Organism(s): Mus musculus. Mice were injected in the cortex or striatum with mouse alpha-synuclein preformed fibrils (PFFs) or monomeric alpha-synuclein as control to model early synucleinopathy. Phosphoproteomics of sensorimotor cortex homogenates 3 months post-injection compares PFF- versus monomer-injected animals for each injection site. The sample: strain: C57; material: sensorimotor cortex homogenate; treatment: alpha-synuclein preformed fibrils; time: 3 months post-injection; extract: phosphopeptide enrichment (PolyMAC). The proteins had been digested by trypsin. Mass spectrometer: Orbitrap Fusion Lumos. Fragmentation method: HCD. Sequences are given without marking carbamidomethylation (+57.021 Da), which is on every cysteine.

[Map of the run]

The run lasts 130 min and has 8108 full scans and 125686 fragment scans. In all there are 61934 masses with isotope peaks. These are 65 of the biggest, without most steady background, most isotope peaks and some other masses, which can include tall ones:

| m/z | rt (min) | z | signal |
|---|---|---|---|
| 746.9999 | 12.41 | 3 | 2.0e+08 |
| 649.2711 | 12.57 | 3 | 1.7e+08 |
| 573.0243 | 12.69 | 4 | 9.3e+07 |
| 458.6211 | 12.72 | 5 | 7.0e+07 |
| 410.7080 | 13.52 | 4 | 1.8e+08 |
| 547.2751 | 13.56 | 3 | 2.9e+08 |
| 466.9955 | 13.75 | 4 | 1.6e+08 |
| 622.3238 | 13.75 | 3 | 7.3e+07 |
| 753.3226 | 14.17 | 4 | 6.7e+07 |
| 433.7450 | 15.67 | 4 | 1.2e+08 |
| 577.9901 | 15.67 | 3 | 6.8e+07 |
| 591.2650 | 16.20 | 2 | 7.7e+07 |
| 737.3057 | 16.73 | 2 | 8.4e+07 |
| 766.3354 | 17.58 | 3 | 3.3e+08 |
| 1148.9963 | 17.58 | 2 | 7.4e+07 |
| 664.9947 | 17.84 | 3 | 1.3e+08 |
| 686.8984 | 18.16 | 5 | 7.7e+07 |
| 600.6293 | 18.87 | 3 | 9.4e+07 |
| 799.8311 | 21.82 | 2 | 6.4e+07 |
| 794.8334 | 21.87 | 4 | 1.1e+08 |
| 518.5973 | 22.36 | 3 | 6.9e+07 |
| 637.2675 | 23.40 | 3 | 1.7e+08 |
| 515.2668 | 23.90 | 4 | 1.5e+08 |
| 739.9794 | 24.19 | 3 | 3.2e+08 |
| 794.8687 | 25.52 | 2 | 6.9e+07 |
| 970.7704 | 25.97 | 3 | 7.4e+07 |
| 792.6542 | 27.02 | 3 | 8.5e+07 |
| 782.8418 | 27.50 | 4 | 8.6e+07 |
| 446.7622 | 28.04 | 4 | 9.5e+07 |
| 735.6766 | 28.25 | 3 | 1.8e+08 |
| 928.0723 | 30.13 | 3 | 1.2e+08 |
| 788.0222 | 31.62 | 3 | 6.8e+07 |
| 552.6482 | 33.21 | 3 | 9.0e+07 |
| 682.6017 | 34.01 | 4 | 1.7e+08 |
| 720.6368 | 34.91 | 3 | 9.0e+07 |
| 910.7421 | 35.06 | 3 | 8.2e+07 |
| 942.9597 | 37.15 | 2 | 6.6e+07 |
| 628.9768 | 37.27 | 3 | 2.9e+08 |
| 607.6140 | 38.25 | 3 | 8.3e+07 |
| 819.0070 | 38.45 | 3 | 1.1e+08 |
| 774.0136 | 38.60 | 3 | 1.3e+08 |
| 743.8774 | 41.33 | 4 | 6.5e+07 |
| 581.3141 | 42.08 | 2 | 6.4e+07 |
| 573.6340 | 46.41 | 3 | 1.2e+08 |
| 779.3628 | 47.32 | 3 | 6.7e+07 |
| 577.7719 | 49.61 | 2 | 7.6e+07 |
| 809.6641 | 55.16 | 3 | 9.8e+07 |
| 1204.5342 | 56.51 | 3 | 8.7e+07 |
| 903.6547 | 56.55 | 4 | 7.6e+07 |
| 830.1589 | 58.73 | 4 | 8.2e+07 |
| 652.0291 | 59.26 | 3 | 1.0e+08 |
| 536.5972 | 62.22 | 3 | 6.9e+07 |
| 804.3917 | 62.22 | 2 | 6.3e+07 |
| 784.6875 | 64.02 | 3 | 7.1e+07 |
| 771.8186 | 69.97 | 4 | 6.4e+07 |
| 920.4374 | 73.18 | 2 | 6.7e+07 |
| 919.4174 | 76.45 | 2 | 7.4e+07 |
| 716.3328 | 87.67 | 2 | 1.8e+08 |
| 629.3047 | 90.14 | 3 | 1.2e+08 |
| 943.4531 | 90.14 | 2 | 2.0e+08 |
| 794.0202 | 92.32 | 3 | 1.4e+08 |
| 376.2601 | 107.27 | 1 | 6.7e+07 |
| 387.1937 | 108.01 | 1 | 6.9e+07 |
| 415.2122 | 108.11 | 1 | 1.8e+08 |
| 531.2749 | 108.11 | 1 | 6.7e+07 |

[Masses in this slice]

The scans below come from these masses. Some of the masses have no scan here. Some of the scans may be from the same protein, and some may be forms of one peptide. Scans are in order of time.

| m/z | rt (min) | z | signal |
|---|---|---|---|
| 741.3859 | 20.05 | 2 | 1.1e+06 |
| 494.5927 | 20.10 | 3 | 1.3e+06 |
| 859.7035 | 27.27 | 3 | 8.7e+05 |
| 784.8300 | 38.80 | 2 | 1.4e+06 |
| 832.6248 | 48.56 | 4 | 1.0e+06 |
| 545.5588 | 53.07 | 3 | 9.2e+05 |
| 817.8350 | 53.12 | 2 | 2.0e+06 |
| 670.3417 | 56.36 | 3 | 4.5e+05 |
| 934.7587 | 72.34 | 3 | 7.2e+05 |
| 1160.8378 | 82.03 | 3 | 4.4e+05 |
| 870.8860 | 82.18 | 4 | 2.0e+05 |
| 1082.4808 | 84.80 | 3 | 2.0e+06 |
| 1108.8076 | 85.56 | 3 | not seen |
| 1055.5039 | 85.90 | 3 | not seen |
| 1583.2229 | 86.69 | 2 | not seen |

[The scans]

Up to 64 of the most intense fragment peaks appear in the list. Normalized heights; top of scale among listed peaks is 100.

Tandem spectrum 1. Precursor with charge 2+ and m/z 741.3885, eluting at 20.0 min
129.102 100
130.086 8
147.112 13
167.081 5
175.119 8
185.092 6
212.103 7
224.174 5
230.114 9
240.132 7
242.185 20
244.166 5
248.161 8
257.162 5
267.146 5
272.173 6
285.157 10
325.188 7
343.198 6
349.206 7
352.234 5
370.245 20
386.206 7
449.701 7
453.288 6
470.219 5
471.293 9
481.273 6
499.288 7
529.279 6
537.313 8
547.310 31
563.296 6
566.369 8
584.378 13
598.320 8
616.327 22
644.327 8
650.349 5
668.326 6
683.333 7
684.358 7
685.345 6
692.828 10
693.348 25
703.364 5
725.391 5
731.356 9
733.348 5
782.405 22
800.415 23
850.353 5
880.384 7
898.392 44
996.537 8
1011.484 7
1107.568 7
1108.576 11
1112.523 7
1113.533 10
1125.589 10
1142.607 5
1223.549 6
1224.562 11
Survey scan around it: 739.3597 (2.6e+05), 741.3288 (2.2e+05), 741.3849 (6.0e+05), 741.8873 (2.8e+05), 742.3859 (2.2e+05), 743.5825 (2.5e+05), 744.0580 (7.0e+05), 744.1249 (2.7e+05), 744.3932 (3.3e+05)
Best hit: IKQTLPSS(ph)PTTTK (95%)
Fragment matches:
- 129.10: y1-H2O
- 130.09: y1-NH3
- 147.11: y1
- 167.08: PS-H2O internal
- 185.09: PS internal
- 212.10: QT-H2O internal
- 224.17: b2-H2O
- 230.11: QT internal
- 242.19: b2
- 248.16: y2
- 257.16: KQ internal
- 325.19: QTL-H2O internal
- 343.20: QTL internal
- 349.21: y3
- 352.23: b3-H2O
- 370.25: b3
- 449.70: y8++
- 453.29: b4-H2O
- 471.29: b4
- 547.31: y5
- 566.37: b5-H2O
- 584.38: b5
- 616.33: y6-H3PO4
- 668.33: b12++
- 703.36: y7-H3PO4
- 800.42: y8-H3PO4
- 880.38: y8-H2O
- 898.39: y8
- 1011.48: y9
- 1112.52: y10
- 1142.61: y11-H3PO4
- 1223.55: y11-NH3

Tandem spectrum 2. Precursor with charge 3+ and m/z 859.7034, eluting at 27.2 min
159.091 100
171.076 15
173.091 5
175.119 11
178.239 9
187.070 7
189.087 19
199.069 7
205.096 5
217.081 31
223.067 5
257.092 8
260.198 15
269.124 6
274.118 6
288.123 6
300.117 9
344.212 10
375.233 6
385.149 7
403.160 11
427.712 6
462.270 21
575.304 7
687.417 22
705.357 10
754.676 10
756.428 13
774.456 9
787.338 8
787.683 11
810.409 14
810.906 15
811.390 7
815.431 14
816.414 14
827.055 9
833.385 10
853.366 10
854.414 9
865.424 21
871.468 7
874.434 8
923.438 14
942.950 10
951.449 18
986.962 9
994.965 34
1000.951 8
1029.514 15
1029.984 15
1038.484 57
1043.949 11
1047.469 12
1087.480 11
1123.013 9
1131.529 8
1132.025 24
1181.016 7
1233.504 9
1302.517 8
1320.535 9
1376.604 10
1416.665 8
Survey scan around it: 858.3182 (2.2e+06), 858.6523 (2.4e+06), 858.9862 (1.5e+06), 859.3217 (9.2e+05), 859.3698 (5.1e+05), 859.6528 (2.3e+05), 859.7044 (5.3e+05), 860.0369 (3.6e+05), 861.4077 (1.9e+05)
Best hit: TDWSSGDASRPSSDSADS(ph)PKSSLR selected as M+1 (98%)
Fragment matches:
- 159.09: immonium W
- 175.12: y1
- 187.07: DA internal
- 189.09: a2
- 199.07: b2-H2O
- 217.08: b2
- 274.12: WS internal
- 344.21: y6++
- 375.23: y3
- 385.15: b3-H2O
- 403.16: b3
- 427.71: y7++
- 462.27: y4
- 687.42: y6
- 756.43: y7-H3PO4
- 853.37: precursor-H2O+++
- 854.41: y7
- 865.42: y17-H3PO4++
- 871.47: y8-H3PO4
- 951.45: y19-H3PO4++
- 994.97: y20-H3PO4++
- 1029.51: y10-H3PO4
- 1038.48: y21-H3PO4++
- 1043.95: y20++
- 1087.48: y21++
- 1131.53: y22-H3PO4++
- 1132.03: y22-H3PO4++ iso1

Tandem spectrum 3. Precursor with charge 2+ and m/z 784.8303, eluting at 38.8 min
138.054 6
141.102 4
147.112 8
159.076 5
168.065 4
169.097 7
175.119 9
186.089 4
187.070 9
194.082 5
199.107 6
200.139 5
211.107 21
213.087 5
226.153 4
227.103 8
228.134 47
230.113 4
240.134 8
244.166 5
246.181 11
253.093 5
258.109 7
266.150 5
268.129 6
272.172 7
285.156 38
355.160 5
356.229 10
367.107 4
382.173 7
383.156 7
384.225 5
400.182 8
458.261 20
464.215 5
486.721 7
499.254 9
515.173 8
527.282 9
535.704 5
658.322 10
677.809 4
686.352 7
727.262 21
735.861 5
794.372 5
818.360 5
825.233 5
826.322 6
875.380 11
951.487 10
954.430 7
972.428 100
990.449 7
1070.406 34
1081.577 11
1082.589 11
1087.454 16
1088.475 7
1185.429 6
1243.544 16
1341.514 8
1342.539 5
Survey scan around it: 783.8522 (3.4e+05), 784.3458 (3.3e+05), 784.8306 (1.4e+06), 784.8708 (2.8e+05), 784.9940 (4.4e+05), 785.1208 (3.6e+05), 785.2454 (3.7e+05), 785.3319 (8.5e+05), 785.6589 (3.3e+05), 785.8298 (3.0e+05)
Best hit: VQGVDPGCMS(ph)PDVK (99%)
Fragment matches:
- 147.11: y1
- 186.09: QG internal
- 200.14: a2
- 211.11: b2-NH3
- 213.09: DP internal
- 228.13: b2
- 246.18: y2
- 268.13: b3-NH3
- 285.16: b3
- 356.23: a4
- 384.23: b4
- 400.18: QGVD internal
- 458.26: y4
- 486.72: y9-H3PO4++
- 499.25: b5
- 527.28: y5-H3PO4
- 535.70: y9++
- 658.32: y6-H3PO4
- 818.36: y7-H3PO4
- 875.38: y8-H3PO4
- 972.43: y9-H3PO4
- 1070.41: y9
- 1087.45: y10-H3PO4
- 1185.43: y10
- 1243.54: y12-H3PO4
- 1341.51: y12

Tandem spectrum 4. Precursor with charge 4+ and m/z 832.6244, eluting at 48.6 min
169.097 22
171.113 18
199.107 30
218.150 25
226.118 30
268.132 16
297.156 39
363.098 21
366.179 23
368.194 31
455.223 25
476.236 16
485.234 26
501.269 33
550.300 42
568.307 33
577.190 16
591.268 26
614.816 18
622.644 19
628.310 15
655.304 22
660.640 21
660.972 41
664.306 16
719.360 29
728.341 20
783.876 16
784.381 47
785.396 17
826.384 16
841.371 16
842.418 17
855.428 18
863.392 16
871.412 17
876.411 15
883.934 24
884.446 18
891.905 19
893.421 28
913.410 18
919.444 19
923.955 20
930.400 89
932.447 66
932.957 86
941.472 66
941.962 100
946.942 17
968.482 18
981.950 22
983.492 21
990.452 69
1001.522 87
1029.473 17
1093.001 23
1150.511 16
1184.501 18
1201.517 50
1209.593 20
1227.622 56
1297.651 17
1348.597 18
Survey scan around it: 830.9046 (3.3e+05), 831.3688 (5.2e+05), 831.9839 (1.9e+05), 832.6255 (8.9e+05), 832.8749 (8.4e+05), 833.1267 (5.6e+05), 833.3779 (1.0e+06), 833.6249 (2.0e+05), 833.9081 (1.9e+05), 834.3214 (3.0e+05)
Best hit: APQASICSDVDGFPTSQATS(ph)PEPGKKDEEAK (65%); APQASICSDVDGFPTS(ph)QATSPEPGKKDEEAK (20%); APQASICSDVDGFPTSQAT(ph)SPEPGKKDEEAK (10%)
Localization is not certain.
Fragment matches (first sequence):
- 169.10: b2
- 171.11: PT-CO internal
- 199.11: PT internal
- 218.15: y2
- 226.12: PQ internal
- 297.16: b3
- 363.10: CSD internal
- 368.19: b4
- 455.22: b5
- 476.24: y4
- 485.23: PTSQA internal
- 501.27: y9++
- 550.30: b6-H2O
- 568.31: b6
- 591.27: y5
- 660.64: y18+++
- 660.97: y18+++ iso1
- 719.36: y6
- 728.34: b7
- 842.42: y16-H3PO4++
- 930.40: b9
- 941.47: y18-H3PO4++
- 981.95: y18-NH3++
- 990.45: y18++
- 1001.52: y9
- 1029.47: b10
- 1184.50: b12-NH3
- 1201.52: b12
- 1227.62: y11
- 1348.60: b13

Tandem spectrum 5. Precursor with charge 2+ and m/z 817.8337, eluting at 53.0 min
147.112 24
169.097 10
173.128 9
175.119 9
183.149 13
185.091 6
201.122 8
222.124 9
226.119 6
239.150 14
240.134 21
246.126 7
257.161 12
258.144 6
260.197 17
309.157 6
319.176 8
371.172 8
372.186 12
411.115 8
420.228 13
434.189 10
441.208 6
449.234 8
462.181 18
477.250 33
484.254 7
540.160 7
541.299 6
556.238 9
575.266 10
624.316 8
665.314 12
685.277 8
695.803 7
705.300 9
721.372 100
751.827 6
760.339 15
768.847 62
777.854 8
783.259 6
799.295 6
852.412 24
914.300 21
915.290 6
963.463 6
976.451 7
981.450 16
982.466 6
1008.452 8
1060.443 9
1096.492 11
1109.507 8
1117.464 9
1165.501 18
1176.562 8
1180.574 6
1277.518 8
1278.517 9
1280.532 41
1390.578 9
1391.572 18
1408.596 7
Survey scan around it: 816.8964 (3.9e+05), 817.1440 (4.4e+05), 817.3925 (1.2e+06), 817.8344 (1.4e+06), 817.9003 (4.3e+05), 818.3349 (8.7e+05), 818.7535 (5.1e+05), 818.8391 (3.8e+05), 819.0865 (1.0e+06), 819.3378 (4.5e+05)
Best hit: KQDS(ph)DEMPFGCIK (99%)
Fragment matches:
- 147.11: y1
- 239.15: b2-H2O
- 240.13: b2-NH3
- 257.16: b2
- 260.20: y2
- 372.19: b3
- 420.23: y3
- 441.21: b4-H3PO4
- 462.18: PFGC internal
- 477.25: y4
- 556.24: b5-H3PO4
- 575.27: PFGCI internal
- 624.32: y5
- 685.28: b6-H3PO4
- 695.80: b12-H3PO4++
- 721.37: y6
- 768.85: precursor-H3PO4++
- 783.26: b6
- 852.41: y7
- 914.30: b7
- 981.45: y8
- 1060.44: b9-H3PO4
- 1096.49: y9
- 1117.46: b10-H3PO4
- 1165.50: y10-H3PO4
- 1280.53: y11-H3PO4
- 1390.58: b12-H3PO4
- 1408.60: y12-H3PO4

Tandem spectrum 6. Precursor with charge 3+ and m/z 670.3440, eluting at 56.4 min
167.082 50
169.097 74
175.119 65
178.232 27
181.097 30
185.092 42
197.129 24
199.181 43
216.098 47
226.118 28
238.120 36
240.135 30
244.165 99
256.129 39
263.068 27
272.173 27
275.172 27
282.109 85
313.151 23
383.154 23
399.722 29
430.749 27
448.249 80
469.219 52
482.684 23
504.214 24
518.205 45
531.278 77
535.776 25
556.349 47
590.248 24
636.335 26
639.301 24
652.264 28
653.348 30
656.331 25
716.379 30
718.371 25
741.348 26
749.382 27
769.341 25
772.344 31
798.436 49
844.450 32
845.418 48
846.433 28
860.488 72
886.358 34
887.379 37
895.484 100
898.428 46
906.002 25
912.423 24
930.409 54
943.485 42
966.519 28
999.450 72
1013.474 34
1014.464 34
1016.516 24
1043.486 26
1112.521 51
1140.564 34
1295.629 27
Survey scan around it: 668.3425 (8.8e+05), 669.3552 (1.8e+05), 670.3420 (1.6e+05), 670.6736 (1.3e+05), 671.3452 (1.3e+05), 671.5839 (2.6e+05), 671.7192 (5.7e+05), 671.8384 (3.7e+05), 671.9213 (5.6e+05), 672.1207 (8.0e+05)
Best hit: RPES(ph)PPSVLAPPAVPTADK (70%); RPESPPS(ph)VLAPPAVPTADK (15%)
Localization is not certain.
Fragment matches (first sequence):
- 399.72: y8++
- 448.25: y9++
- 531.28: y5
- 798.44: y8
- 895.48: y9
- 930.41: b8
- 966.52: y10
- 1043.49: b9

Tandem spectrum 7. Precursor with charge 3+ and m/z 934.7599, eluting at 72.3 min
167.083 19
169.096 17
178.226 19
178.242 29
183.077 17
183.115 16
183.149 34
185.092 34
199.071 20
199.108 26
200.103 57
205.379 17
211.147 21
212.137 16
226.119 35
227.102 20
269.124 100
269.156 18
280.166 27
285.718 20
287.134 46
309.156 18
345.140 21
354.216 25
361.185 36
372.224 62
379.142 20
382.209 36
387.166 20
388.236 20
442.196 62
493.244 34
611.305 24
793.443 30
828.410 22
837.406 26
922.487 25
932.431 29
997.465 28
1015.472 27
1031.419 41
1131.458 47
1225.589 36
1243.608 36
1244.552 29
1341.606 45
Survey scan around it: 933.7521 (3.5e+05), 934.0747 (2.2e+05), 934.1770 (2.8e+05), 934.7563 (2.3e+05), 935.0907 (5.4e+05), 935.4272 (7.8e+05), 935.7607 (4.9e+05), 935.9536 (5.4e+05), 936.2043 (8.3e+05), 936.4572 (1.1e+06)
Best hit: AQSLPSEQPMGTFSPLTTSDTSS(ph)PQK (60%); AQSLPSEQPMGTFSPLTTSDTS(ph)SPQK (10%); AQSLPSEQPMGTFSPLTTS(ph)DTSSPQK (10%); AQSLPSEQPMGTFSPLTTSDT(ph)SSPQK (5%)
Localization is not certain.
Fragment matches (first sequence):
- 183.08: b2-NH3
- 200.10: b2
- 269.12: b3-H2O
- 287.13: b3
- 345.14: SEQ internal
- 354.22: y3-H2O
- 372.22: y3
- 382.21: b4-H2O
- 442.20: PSEQ internal
- 932.43: y9-H3PO4
- 1131.46: y10
- 1243.61: y12-H3PO4
- 1244.55: y11
- 1341.61: y12

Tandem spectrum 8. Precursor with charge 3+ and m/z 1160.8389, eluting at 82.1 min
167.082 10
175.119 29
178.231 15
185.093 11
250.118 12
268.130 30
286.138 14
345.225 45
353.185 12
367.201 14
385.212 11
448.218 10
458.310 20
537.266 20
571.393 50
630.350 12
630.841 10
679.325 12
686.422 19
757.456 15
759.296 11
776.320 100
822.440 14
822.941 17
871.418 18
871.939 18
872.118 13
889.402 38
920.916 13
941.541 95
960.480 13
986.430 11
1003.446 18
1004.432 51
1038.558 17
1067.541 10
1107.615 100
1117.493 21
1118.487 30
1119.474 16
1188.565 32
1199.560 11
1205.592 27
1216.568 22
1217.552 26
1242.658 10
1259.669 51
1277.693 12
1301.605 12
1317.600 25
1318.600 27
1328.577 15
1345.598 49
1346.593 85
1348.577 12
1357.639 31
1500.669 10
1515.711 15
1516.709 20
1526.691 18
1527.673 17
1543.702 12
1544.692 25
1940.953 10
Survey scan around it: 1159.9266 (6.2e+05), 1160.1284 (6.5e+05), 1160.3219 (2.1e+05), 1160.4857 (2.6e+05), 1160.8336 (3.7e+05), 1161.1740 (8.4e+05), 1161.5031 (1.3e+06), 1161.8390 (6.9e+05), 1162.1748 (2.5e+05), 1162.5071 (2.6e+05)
Best hit: RDTSSNDINGGVEPTPSTVS(ph)T(ph)PS(ph)PSADLLGLR (30%); RDTSSNDINGGVEPTPS(ph)TVST(ph)PS(ph)PSADLLGLR (15%); RDTSSNDINGGVEPTPST(ph)VST(ph)PS(ph)PSADLLGLR (15%); RDTSSNDINGGVEPTPS(ph)TVS(ph)TPS(ph)PSADLLGLR (10%)
Localization is not certain.
Fragment matches (first sequence):
- 167.08: PS-H2O internal
- 175.12: y1
- 185.09: PS internal
- 268.13: GVE-H2O internal
- 286.14: GVE internal
- 345.23: y3
- 385.21: PSTV internal
- 458.31: y4
- 571.39: y5
- 686.42: y6
- 757.46: y7
- 759.30: b7-NH3
- 776.32: b7
- 889.40: b8
- 941.54: y9
- 1003.45: b9
- 1107.62: y11-H3PO4
- 1117.49: b11
- 1188.57: y11-NH3
- 1205.59: y11
- 1216.57: b12
- 1317.60: a13
- 1318.60: a13 iso1
- 1328.58: b13-NH3
- 1345.60: b13
- 1515.71: a15
- 1516.71: a15 iso1
- 1543.70: b15

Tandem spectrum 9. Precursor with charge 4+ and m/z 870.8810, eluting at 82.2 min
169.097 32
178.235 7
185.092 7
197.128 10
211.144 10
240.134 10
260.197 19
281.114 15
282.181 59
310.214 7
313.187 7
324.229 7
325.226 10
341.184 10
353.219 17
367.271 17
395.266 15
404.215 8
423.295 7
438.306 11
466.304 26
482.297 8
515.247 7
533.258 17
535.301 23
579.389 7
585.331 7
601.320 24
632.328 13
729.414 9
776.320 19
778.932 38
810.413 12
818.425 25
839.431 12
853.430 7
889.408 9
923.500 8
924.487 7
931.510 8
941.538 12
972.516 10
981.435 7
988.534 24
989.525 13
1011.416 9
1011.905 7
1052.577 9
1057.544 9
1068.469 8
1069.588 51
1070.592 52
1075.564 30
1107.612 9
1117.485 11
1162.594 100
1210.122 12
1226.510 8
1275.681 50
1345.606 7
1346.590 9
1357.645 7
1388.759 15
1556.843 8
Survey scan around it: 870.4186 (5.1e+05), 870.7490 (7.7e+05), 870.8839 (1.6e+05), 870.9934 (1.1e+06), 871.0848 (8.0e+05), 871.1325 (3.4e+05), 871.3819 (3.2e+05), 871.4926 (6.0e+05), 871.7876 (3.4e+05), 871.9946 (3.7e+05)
Best hit: none found

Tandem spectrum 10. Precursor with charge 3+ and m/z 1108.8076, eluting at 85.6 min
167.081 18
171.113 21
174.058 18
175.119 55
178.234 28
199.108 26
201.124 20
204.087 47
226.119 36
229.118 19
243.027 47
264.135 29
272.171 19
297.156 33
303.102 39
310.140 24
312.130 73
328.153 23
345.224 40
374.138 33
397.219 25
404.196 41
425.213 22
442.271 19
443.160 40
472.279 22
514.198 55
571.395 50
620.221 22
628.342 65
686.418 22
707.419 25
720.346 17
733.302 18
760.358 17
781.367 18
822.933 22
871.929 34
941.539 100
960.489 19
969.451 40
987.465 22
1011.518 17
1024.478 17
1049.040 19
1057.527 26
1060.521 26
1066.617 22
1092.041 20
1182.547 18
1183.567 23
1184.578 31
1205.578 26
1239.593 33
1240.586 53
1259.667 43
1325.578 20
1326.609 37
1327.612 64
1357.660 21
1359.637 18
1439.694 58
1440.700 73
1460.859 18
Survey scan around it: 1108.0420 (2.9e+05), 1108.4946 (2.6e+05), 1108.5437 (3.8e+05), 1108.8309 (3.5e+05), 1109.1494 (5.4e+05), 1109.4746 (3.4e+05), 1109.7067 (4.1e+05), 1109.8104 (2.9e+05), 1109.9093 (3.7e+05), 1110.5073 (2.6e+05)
Best hit: DTSSNDINGGVEPTPSTVS(ph)T(ph)PS(ph)PSADLLGLR (20%); DTSSNDINGGVEPT(ph)PSTVS(ph)TPS(ph)PSADLLGLR (15%); DTSSNDINGGVEPT(ph)PSTVST(ph)PS(ph)PSADLLGLR (10%); DTSSNDINGGVEPTPST(ph)VS(ph)TPS(ph)PSADLLGLR (5%)
Localization is not certain.
Fragment matches (first sequence):
- 175.12: y1
- 345.22: y3
- 571.40: y5
- 620.22: b6
- 686.42: y6
- 733.30: b7
- 941.54: y9
- 1205.58: y11

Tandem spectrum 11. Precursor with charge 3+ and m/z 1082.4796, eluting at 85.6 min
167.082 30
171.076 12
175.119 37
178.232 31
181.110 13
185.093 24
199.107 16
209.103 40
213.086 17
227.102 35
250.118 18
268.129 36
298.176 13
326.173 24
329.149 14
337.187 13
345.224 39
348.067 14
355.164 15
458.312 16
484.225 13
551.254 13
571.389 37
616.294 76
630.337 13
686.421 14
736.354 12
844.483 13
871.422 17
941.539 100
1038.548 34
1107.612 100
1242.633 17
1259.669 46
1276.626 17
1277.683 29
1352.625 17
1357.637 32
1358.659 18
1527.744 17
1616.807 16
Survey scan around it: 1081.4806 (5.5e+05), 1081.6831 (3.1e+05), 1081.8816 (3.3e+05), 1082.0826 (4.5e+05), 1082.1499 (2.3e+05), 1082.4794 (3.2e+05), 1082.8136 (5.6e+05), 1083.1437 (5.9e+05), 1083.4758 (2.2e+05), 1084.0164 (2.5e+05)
Best hit: DTSSNDINGGVEPTPSTVS(ph)TPS(ph)PSADLLGLR selected as M+1 (20%); DTSSNDINGGVEPTPSTVST(ph)PS(ph)PSADLLGLR selected as M+1 (15%); DTSS(ph)NDINGGVEPTPSTVSTPS(ph)PSADLLGLR selected as M+1 (10%); DTS(ph)SNDINGGVEPTPSTVSTPS(ph)PSADLLGLR selected as M+1 (10%)
Localization is not certain.
Fragment matches (first sequence):
- 175.12: y1
- 326.17: VEP internal
- 345.22: y3
- 458.31: y4
- 571.39: y5
- 686.42: y6
- 844.48: y8
- 941.54: y9
- 1107.61: y11-H3PO4

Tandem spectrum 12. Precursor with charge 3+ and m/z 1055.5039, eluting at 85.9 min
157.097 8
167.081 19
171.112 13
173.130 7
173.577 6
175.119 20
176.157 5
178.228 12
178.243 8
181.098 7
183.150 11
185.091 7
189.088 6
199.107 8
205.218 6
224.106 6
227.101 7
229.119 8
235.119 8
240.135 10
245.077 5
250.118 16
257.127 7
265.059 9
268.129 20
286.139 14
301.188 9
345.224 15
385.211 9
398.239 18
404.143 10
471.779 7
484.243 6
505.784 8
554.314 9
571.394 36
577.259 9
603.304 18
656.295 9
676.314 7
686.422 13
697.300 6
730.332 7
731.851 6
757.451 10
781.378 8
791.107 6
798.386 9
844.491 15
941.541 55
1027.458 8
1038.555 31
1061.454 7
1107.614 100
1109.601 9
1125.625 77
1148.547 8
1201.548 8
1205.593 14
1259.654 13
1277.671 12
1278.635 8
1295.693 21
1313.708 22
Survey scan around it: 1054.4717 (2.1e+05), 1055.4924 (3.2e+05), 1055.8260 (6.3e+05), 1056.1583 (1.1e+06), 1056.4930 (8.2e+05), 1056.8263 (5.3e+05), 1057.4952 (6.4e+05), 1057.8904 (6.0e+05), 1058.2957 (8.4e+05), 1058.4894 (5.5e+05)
Best hit: DTSSNDINGGVEPTPSTVSTPS(ph)PSADLLGLR (90%)
Fragment matches:
- 175.12: y1
- 189.09: a2
- 268.13: GVE-H2O internal
- 286.14: GVE internal
- 345.22: y3
- 385.21: PSTV internal
- 404.14: SSND internal
- 484.24: PTPST internal
- 505.78: y10-H3PO4++
- 554.31: y11-H3PO4++
- 571.39: y5
- 603.30: y11++
- 686.42: y6
- 757.45: y7
- 844.49: y8
- 941.54: y9
- 1107.61: y11-H3PO4
- 1205.59: y11
- 1295.69: y13-H3PO4

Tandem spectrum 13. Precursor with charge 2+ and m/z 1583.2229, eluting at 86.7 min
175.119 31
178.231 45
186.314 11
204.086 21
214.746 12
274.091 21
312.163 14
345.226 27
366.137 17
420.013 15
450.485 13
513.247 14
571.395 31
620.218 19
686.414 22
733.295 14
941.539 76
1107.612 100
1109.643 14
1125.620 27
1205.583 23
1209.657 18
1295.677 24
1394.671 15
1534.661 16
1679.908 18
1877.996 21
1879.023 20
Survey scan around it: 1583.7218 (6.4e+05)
Best hit: DTSSNDINGGVEPTPSTVSTPS(ph)PSADLLGLR selected as M+1 (85%)
Fragment matches:
- 175.12: y1
- 345.23: y3
- 571.40: y5
- 620.22: b6
- 686.41: y6
- 733.30: b7
- 941.54: y9
- 1107.61: y11-H3PO4
- 1205.58: y11
- 1295.68: y13-H3PO4
- 1679.91: y17-H3PO4
- 1878.00: y19-H3PO4

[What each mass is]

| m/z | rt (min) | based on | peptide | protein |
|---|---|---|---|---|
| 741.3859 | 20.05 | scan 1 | IKQTLPSS(ph)PTTTK | Nova1 |
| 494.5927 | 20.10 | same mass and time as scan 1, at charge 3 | IKQTLPSS(ph)PTTTK | Nova1 |
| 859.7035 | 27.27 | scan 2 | TDWSSGDASRPSSDSADS(ph)PKSSLR selected as M+1 | Arhgef12 |
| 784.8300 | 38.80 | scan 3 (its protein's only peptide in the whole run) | VQGVDPGCMS(ph)PDVK | Limk1 (rests on one peptide) |
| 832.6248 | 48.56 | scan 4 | APQASICSDVDGFPTSQATS(ph)PEPGKKDEEAK (site uncertain) | Jcad |
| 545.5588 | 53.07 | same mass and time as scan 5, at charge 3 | KQDS(ph)DEMPFGCIK | Ttc3 |
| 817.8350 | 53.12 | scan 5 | KQDS(ph)DEMPFGCIK | Ttc3 |
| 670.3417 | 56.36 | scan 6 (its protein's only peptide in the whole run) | RPES(ph)PPSVLAPPAVPTADK (site uncertain) | Mllt6 (rests on one peptide) |
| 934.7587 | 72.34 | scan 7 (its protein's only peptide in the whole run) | AQSLPSEQPMGTFSPLTTSDTSS(ph)PQK (site uncertain) | Pak6 (rests on one peptide) |
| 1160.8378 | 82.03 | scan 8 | RDTSSNDINGGVEPTPSTVS(ph)T(ph)PS(ph)PSADLLGLR (only a guess) | Ap2a1, if the peptide is right |
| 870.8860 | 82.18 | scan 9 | not assigned | - |
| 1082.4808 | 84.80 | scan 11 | DTSSNDINGGVEPTPSTVS(ph)TPS(ph)PSADLLGLR selected as M+1 (only a guess) | Ap2a1, if the peptide is right |
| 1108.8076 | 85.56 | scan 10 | DTSSNDINGGVEPTPSTVS(ph)T(ph)PS(ph)PSADLLGLR (only a guess) | Ap2a1, if the peptide is right |
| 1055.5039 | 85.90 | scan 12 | DTSSNDINGGVEPTPSTVSTPS(ph)PSADLLGLR | Ap2a1 |
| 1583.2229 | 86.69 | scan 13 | DTSSNDINGGVEPTPSTVSTPS(ph)PSADLLGLR selected as M+1 | Ap2a1 |